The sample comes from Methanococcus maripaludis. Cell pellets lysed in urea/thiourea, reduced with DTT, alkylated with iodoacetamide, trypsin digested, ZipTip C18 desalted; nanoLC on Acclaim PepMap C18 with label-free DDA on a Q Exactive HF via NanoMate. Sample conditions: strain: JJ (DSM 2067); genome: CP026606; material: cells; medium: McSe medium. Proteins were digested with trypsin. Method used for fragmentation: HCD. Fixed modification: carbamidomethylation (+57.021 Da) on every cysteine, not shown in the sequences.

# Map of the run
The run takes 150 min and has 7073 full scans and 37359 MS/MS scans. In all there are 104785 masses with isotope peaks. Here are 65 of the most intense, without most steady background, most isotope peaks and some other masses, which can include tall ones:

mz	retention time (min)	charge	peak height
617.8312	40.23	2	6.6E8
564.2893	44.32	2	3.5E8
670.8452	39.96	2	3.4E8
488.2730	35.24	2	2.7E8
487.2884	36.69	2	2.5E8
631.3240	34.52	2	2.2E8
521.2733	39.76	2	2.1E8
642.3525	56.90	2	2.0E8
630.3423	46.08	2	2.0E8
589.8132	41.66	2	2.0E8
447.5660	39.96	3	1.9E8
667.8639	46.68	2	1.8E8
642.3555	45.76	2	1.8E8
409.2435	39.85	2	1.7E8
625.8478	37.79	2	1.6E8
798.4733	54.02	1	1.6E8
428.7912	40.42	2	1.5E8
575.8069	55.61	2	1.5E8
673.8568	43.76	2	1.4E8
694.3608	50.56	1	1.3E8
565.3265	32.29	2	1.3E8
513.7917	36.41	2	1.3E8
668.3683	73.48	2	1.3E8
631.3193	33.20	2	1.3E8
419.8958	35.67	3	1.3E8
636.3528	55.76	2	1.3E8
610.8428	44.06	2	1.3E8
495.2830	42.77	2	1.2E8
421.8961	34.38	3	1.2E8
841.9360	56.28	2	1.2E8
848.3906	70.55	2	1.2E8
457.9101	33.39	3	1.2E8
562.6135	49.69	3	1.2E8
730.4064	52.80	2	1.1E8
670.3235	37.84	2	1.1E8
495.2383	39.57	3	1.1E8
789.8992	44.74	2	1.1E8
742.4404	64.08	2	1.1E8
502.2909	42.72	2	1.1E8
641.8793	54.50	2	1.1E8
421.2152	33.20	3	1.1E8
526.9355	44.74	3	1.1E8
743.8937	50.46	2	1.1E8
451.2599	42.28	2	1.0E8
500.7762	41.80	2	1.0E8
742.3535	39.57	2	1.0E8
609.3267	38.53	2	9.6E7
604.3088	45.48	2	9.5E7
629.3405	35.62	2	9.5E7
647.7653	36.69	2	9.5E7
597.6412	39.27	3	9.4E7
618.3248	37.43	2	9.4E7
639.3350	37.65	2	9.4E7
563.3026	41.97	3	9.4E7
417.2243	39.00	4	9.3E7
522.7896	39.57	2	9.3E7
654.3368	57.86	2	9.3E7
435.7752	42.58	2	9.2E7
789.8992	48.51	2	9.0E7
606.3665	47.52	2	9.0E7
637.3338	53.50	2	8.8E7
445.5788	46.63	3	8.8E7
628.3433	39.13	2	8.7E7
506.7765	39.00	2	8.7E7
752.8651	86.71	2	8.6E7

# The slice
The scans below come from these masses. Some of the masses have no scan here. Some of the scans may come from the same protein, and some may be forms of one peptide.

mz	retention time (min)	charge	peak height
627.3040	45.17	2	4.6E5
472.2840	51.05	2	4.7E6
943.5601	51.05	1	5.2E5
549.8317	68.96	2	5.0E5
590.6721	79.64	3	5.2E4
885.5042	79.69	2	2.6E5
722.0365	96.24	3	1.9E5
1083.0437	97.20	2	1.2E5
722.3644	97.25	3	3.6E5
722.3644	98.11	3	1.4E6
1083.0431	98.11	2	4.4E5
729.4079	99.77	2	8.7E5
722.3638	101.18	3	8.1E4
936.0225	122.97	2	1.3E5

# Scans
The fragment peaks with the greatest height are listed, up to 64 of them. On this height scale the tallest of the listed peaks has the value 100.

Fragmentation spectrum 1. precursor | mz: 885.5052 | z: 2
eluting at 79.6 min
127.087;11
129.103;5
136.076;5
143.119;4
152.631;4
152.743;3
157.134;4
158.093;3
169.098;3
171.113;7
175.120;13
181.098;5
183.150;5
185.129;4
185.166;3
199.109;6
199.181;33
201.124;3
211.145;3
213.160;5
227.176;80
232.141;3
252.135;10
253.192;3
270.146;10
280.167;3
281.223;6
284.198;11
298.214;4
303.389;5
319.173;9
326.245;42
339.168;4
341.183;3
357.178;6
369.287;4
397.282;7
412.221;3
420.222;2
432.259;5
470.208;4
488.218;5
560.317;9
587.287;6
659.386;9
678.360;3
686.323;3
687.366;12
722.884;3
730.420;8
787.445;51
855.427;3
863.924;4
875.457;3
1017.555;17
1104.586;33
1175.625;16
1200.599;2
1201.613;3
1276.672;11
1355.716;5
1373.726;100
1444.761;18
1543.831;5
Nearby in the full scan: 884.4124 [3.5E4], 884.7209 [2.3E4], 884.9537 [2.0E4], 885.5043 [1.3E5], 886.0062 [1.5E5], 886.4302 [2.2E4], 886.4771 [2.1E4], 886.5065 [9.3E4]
Top candidate: LLVAPTASMVGAVQISGR (0.99)
Protein: Methenyltetrahydromethanopterin cyclohydrolase (mch, Q6LY02)
Peak labels: int. VA-CO = 143.119 | y1-NH3 = 158.093 | int. AP = 169.098 | int. VA = 171.113 | y1 = 175.120 | int. PT-H2O = 181.098 | int. LV-CO = 185.166 | int. PT = 199.109 | a2 = 199.181 | int. IS = 201.124 | int. LV = 213.160 | b2 = 227.176 | y2 = 232.141 | int. APT-H2O = 252.135 | int. APT = 270.146 | int. LVA = 284.198 | y3 = 319.173 | b3 = 326.245 | int. APTA = 341.183 | int. PTAS = 357.178 | a4 = 369.287 | b4 = 397.282 | y4 = 432.259 | int. PTASM = 488.218 | y5 = 560.317 | int. PTASMV = 587.287 | y6 = 659.386 | y14-H2O^2 = 678.360 | y14^2 = 687.366 | y15^2 = 722.884 | y7 = 730.420 | y8 = 787.445 | y10 = 1017.555 | y11 = 1104.586 | y12 = 1175.625 | y13 = 1276.672 | y14-H2O = 1355.716 | y14 = 1373.726 | y15 = 1444.761 | y16 = 1543.831

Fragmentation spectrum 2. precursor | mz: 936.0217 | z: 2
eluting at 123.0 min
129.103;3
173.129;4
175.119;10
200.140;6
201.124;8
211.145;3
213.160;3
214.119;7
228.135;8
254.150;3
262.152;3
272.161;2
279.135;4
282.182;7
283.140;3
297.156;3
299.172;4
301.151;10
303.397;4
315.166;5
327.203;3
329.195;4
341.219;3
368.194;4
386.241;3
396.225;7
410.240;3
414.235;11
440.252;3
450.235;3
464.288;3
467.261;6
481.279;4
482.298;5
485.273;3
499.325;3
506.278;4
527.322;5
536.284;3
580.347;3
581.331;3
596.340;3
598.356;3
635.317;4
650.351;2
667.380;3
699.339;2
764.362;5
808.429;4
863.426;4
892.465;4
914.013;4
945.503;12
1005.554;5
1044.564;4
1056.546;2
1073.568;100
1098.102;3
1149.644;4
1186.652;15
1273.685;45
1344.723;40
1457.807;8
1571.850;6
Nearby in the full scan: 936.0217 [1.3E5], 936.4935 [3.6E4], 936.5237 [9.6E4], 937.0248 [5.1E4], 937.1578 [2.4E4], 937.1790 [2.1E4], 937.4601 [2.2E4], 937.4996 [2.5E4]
Top candidate: LSVNLASLPIVEEMISR (0.99)
Protein: Methenyltetrahydromethanopterin cyclohydrolase (mch, Q6LY02)
Peak labels: a2 = 173.129 | y1 = 175.119 | int. NL-CO = 200.140 | b2 = 201.124 | int. LP = 211.145 | int. IV = 213.160 | int. VN = 214.119 | int. NL = 228.135 | int. LAS-H2O = 254.150 | y2 = 262.152 | int. LAS = 272.161 | b3-H2O = 282.182 | int. SVN-H2O = 283.140 | int. NLA = 299.172 | int. SVN = 301.151 | int. VNL = 327.203 | a4 = 386.241 | b4-H2O = 396.225 | b4 = 414.235 | a5 = 499.325 | y4 = 506.278 | b5 = 527.322 | b6-H2O = 580.347 | b6-NH3 = 581.331 | b6 = 598.356 | y5 = 635.317 | b7-H2O = 667.380 | int. PIVEEM = 699.339 | y6 = 764.362 | y7 = 863.426 | y9-NH3 = 1056.546 | y9 = 1073.568 | y10 = 1186.652 | y11 = 1273.685 | y12 = 1344.723 | y13 = 1457.807 | y14 = 1571.850

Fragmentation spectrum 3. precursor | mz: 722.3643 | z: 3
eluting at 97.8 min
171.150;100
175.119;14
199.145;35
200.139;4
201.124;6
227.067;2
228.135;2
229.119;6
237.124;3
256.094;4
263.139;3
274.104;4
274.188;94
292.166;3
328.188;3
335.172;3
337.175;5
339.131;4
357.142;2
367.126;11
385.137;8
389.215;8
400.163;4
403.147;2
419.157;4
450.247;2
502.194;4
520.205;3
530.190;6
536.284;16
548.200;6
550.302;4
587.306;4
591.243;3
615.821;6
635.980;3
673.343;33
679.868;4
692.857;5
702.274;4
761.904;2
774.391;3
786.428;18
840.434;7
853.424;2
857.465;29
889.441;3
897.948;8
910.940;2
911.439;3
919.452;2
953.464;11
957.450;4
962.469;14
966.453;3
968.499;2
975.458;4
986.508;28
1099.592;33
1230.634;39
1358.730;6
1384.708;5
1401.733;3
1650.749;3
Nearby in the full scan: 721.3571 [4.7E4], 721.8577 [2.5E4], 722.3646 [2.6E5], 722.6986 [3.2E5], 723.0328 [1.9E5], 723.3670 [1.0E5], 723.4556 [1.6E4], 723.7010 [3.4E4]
Top candidate: VVENGTYK[+27.9949]M[+15.9949]LEALHFDVR (0.75); else VVENGT[+27.9949]YKM[+15.9949]LEALHFDVR (0.10)
Localization is not certain.
Protein: Methenyltetrahydromethanopterin cyclohydrolase (mch, Q6LY02)
Peak labels, taking the likeliest candidate: a2 = 171.150 | y1 = 175.119 | b2 = 199.145 | int. VE-CO = 201.124 | int. VE = 229.119 | y2 = 274.188 | b3 = 328.188 | y5^2 = 337.175 | y3 = 389.215 | int. HFD = 400.163 | y4 = 536.284 | y9^2 = 550.302 | y5 = 673.343 | y11-H2O^2 = 692.857 | y12-H2O^2 = 774.391 | y6 = 786.428 | y7-NH3 = 840.434 | y14-H2O^2 = 853.424 | y7 = 857.465 | y15-NH3^2 = 910.940 | y15-NH3^2 iso1 = 911.439 | b8 = 919.452 | y8-H2O = 968.499 | y16-NH3^2 = 975.458 | y8 = 986.508 | y9 = 1099.592 | y11-H2O = 1384.708

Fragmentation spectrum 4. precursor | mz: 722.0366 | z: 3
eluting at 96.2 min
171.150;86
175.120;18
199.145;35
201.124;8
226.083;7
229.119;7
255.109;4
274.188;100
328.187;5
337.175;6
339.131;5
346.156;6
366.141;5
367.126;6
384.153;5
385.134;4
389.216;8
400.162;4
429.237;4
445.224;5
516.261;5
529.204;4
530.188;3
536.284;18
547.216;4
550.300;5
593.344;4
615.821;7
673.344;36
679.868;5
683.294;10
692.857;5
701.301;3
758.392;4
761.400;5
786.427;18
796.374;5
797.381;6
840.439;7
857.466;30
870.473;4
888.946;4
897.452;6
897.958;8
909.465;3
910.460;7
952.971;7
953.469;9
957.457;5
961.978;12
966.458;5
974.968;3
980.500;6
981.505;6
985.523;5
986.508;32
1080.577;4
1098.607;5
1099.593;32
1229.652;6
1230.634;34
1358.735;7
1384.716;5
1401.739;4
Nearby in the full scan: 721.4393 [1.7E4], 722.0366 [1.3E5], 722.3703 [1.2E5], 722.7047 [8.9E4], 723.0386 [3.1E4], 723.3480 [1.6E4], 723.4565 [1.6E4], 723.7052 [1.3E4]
Top candidate: not identified

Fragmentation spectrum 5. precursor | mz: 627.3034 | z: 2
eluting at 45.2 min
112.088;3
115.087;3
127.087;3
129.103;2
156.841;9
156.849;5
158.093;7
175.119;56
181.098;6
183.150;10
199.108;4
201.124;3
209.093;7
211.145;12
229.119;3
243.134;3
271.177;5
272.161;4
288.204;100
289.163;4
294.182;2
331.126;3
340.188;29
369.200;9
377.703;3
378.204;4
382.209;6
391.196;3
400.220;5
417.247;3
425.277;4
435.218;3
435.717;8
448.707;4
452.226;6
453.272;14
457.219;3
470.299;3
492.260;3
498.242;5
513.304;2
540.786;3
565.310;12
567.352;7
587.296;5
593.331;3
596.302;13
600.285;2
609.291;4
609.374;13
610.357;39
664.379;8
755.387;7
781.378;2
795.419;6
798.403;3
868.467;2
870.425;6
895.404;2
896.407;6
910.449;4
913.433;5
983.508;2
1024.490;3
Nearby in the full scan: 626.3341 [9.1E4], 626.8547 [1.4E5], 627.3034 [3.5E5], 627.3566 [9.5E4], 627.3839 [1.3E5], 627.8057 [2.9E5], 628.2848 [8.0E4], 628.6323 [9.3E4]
Top candidate: GATNDMVLYGGR (0.99)
Protein: Methenyltetrahydromethanopterin cyclohydrolase (mch, Q6LY02)
Peak labels: imm R-NH3 = 112.088 | y1-NH3 = 158.093 | y1 = 175.119 | y3 = 289.163 | int. TND = 331.126 | int. LYGG = 391.196 | y4 = 452.226 | y5 = 565.310 | y6 = 664.379 | y7 = 795.419 | y8 = 910.449 | y9 = 1024.490

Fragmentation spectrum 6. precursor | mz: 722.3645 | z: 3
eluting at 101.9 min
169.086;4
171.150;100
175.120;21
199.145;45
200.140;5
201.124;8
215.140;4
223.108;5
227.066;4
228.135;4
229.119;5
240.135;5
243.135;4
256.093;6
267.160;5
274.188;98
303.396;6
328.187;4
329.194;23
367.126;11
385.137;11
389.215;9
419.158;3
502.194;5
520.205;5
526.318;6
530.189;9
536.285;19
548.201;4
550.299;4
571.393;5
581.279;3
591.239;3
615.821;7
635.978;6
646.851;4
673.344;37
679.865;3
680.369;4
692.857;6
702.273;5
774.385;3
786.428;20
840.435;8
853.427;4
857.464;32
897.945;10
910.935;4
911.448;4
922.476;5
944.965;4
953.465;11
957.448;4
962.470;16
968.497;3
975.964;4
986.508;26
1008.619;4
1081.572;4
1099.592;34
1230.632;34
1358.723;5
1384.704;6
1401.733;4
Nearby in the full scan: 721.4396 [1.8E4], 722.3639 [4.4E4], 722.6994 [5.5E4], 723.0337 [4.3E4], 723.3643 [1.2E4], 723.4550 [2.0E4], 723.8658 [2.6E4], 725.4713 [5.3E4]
Top candidate: VVENGTYK[+27.9949]M[+15.9949]LEALHFDVR (0.65); else VVENGT[+27.9949]YKM[+15.9949]LEALHFDVR (0.20); else something else (0.15)
Localization is not certain.
Protein: Methenyltetrahydromethanopterin cyclohydrolase (mch, Q6LY02)
Peak labels, taking the likeliest candidate: a2 = 171.150 | y1 = 175.120 | b2 = 199.145 | int. VE-CO = 201.124 | int. LE-CO = 215.140 | int. VE = 229.119 | int. LE = 243.135 | y2 = 274.188 | b3 = 328.187 | y3 = 389.215 | y4 = 536.285 | y9^2 = 550.299 | y5 = 673.344 | y11-H2O^2 = 692.857 | y12-H2O^2 = 774.385 | y6 = 786.428 | y7-NH3 = 840.435 | y14-H2O^2 = 853.427 | y7 = 857.464 | y15-NH3^2 = 910.935 | y8-H2O = 968.497 | y8 = 986.508 | y9 = 1099.592 | y11-H2O = 1384.704

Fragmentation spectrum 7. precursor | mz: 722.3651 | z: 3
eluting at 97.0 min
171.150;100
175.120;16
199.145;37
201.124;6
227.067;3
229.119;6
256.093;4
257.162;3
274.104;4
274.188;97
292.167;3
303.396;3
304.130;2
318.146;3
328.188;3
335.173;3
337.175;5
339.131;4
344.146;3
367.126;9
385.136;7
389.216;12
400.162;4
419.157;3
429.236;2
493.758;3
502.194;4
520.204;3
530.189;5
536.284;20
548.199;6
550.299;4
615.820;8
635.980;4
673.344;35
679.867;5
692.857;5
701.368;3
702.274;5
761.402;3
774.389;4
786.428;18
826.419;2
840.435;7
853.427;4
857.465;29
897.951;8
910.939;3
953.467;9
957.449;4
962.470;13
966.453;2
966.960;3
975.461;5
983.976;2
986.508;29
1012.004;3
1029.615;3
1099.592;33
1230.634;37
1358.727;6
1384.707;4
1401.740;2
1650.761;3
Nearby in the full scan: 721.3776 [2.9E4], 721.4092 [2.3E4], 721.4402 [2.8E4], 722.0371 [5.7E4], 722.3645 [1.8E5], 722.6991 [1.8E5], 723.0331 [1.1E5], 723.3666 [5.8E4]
Top candidate: VVE[+43.9898]NGTYKMLEALHFDVR (0.65); else something else (0.35)
Protein: Methenyltetrahydromethanopterin cyclohydrolase (mch, Q6LY02), if the peptide is right
Peak labels: a2 = 171.150 | y1 = 175.120 | b2 = 199.145 | y2-NH3 = 257.162 | y2 = 274.188 | int. YK = 292.167 | y5^2 = 337.175 | y3 = 389.216 | int. HFD = 400.162 | y7^2 = 429.236 | y8^2 = 493.758 | y4 = 536.284 | y9^2 = 550.299 | y10^2 = 615.820 | y5 = 673.344 | y11^2 = 679.867 | y12^2 = 761.402 | y6 = 786.428 | y14^2 = 840.435 | y7 = 857.465 | y16-NH3^2 = 975.461 | y16^2 = 983.976 | y8 = 986.508 | y9 = 1099.592 | y10 = 1230.634 | y11 = 1358.727

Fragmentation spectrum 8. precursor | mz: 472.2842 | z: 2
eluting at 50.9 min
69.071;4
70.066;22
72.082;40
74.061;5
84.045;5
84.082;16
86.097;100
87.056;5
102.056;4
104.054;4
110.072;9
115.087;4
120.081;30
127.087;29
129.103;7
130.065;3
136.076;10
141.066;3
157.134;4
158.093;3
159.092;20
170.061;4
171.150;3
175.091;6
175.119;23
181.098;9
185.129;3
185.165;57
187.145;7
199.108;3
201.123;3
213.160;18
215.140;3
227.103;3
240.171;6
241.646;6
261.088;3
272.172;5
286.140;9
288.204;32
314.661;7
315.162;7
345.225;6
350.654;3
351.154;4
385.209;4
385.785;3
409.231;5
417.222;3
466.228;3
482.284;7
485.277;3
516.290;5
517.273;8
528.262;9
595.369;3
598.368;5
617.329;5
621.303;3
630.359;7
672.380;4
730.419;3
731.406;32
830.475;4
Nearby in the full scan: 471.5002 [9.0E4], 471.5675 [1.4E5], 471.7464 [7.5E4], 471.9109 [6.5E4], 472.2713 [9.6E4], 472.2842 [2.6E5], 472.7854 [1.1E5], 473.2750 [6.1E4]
Top candidate: IVTINDLR (0.99)
Protein: Methenyltetrahydromethanopterin cyclohydrolase (mch, Q6LY02)
Peak labels: imm V = 72.082 | imm T = 74.061 | imm L/I = 86.097 | imm N = 87.056 | y1-NH3 = 158.093 | y1 = 175.119 | a2 = 185.165 | int. TI-CO = 187.145 | int. VT = 201.123 | b2 = 213.160 | int. TI = 215.140 | y2 = 288.204 | y4 = 517.273 | y5 = 630.359 | y6 = 731.406 | y7 = 830.475

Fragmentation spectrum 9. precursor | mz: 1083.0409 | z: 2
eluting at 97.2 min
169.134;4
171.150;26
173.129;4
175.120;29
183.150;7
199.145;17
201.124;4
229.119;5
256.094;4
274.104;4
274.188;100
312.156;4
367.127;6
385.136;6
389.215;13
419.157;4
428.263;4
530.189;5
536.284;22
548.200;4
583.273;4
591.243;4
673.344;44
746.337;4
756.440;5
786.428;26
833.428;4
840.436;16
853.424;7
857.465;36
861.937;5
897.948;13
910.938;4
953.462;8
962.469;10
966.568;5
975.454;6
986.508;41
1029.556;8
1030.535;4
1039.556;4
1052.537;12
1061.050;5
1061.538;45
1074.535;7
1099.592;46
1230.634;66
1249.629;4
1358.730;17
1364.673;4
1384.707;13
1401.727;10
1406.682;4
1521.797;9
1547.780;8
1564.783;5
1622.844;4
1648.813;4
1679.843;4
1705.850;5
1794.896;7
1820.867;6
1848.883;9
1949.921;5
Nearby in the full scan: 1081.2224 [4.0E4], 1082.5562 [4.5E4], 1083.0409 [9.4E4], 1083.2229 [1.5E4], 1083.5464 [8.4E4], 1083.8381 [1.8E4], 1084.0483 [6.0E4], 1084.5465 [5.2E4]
Top candidate: VVE[+43.9898]NGTYKMLEALHFDVR (0.75); else something else (0.25)
Protein: Methenyltetrahydromethanopterin cyclohydrolase (mch, Q6LY02), if the peptide is right
Peak labels: a2 = 171.150 | y1 = 175.120 | b2 = 199.145 | y2 = 274.188 | y3 = 389.215 | y4 = 536.284 | y5 = 673.344 | y6 = 786.428 | y14^2 = 840.436 | y7 = 857.465 | y16-NH3^2 = 975.454 | y8 = 986.508 | prec-NH3^2 = 1074.535 | y9 = 1099.592 | y10 = 1230.634 | y11 = 1358.730 | y12 = 1521.797 | y13 = 1622.844 | y16-NH3 = 1949.921

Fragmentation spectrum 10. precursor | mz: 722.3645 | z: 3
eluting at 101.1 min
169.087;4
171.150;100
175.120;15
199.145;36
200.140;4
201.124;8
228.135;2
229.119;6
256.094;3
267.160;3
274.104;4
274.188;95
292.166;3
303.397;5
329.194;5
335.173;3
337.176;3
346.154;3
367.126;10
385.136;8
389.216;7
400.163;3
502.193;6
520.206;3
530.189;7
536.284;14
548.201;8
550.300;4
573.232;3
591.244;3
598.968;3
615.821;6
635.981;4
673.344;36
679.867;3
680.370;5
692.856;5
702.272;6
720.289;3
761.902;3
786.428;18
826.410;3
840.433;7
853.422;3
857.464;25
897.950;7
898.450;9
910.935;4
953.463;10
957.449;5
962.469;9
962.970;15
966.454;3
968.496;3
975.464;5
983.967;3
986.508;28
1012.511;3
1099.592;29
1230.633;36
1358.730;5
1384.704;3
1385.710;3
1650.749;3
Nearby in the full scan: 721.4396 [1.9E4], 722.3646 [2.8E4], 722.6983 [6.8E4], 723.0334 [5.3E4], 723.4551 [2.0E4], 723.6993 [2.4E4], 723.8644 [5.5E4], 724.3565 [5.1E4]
Top candidate: VVE[+43.9898]NGTYKMLEALHFDVR (0.85); else something else (0.15)
Protein: Methenyltetrahydromethanopterin cyclohydrolase (mch, Q6LY02)
Peak labels: a2 = 171.150 | y1 = 175.120 | b2 = 199.145 | y2 = 274.188 | int. YK = 292.166 | y5^2 = 337.176 | y3 = 389.216 | int. HFD = 400.163 | y4 = 536.284 | y9^2 = 550.300 | y10^2 = 615.821 | y5 = 673.344 | y11^2 = 679.867 | y6 = 786.428 | y14^2 = 840.433 | y7 = 857.464 | y8-H2O = 968.496 | y16-NH3^2 = 975.464 | y16^2 = 983.967 | y8 = 986.508 | y9 = 1099.592 | y10 = 1230.633 | y11 = 1358.730

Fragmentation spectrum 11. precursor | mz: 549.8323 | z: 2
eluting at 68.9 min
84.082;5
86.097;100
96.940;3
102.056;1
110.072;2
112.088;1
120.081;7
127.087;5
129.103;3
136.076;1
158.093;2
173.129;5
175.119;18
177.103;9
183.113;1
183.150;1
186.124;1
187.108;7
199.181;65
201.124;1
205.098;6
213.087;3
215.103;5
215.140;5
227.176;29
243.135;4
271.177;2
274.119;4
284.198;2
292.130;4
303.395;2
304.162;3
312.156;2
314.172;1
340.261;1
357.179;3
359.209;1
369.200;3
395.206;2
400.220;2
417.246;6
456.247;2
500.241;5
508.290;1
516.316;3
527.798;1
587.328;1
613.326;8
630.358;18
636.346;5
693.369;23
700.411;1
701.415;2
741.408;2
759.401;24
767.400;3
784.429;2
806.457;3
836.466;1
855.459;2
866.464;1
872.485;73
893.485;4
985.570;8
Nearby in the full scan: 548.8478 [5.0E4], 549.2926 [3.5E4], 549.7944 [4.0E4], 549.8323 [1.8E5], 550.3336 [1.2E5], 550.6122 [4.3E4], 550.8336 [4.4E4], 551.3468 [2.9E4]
Top candidate: IILENVLER (0.99)
Protein: DHH family phosphoesterase (H0S71_05185, A0A7J9NQZ4)
Peak labels: imm L/I = 86.097 | imm E = 102.056 | imm R-NH3 = 112.088 | y1-NH3 = 158.093 | y1 = 175.119 | a2 = 199.181 | int. LE-CO = 215.140 | b2 = 227.176 | int. LE = 243.135 | y2 = 304.162 | b3 = 340.261 | int. LEN = 357.179 | y3-NH3 = 400.220 | y3 = 417.246 | int. LENV = 456.247 | y4 = 516.316 | y5-NH3 = 613.326 | y5 = 630.358 | y6 = 759.401 | y7-NH3 = 855.459 | y7 = 872.485 | y8 = 985.570

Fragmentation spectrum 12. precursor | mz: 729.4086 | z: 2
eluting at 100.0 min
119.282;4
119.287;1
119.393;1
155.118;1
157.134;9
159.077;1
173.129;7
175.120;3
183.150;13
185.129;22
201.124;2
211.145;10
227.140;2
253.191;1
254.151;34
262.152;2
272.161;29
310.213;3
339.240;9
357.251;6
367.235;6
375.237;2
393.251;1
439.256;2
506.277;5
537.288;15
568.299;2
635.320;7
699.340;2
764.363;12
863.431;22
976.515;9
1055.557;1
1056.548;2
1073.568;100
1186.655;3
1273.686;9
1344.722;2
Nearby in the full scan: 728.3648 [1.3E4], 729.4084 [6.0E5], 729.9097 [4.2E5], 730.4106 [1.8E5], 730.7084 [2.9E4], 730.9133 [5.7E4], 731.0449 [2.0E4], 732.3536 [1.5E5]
Compared with scan 2, the neutral mass is about 413.23 Da lighter. Recurring here: scan 2's y4, y5, y6, y7, y9, y10, y11 and y12. Shifted by that mass: scan 2's b6 to 185.129 (b2 here).
Top candidate: LASLPIVEEMISR (0.99)
Protein: Methenyltetrahydromethanopterin cyclohydrolase (mch, Q6LY02)
Peak labels: a2 = 157.134 | int. AS = 159.077 | int. SL-CO = 173.129 | y1 = 175.120 | int. LP-CO = 183.150 | b2 = 185.129 | int. SL = 201.124 | int. LP = 211.145 | b3-H2O = 254.151 | y2 = 262.152 | b3 = 272.161 | int. PIV = 310.213 | b4-H2O = 367.235 | y3 = 375.237 | int. PIVE = 439.256 | y4 = 506.277 | y9^2 = 537.288 | int. PIVEE = 568.299 | y5 = 635.320 | int. PIVEEM = 699.340 | y6 = 764.363 | y7 = 863.431 | y8 = 976.515 | y9-H2O = 1055.557 | y9-NH3 = 1056.548 | y9 = 1073.568 | y10 = 1186.655 | y11 = 1273.686 | y12 = 1344.722

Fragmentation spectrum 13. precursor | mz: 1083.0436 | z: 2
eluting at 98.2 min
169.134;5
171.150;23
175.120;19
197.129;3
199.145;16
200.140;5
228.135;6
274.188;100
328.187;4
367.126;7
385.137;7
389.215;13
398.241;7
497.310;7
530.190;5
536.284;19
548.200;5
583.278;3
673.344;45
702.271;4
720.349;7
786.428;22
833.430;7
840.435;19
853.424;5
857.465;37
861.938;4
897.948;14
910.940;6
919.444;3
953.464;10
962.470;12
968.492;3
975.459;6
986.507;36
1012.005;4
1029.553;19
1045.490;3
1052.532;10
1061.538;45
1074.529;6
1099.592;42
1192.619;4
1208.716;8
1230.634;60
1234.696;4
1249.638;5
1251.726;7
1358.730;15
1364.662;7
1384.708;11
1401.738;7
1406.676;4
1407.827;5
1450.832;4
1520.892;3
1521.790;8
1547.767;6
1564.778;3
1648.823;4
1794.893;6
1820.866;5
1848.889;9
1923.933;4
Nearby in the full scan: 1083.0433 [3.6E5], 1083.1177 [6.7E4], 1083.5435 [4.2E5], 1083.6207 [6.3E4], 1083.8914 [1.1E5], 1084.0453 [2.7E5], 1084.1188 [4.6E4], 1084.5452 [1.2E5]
Top candidate: no peptide assigned

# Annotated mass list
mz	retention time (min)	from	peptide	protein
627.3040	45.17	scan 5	GATNDMVLYGGR	mch
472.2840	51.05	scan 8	IVTINDLR	mch
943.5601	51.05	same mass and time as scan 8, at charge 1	IVTINDLR	mch
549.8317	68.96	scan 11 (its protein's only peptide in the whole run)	IILENVLER	DHH family phosphoesterase (A0A7J9NQZ4) (rests on one peptide)
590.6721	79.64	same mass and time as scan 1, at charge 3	LLVAPTASMVGAVQISGR	mch
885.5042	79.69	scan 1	LLVAPTASMVGAVQISGR	mch
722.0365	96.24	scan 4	no label	-
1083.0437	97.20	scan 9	VVE[+43.9898]NGTYKMLEALHFDVR (uncertain)	mch, if the peptide is right
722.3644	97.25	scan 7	VVE[+43.9898]NGTYKMLEALHFDVR (uncertain)	mch, if the peptide is right
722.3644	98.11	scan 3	VVENGTYK[+27.9949]M[+15.9949]LEALHFDVR (site uncertain)	mch
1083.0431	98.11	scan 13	no label	-
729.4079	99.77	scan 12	LASLPIVEEMISR	mch
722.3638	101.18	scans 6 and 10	VVE[+43.9898]NGTYKMLEALHFDVR	mch
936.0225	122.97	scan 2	LSVNLASLPIVEEMISR	mch

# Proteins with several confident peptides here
- Scans 1, 2, 3, 5, 6, 8, 10 and 12: 6 peptides of Methenyltetrahydromethanopterin cyclohydrolase (mch, Q6LY02). These scans cover residues 2-18, 168-203, 226-237 and 292-299 of its 323 residues. Scans 7 and 9 may belong here too.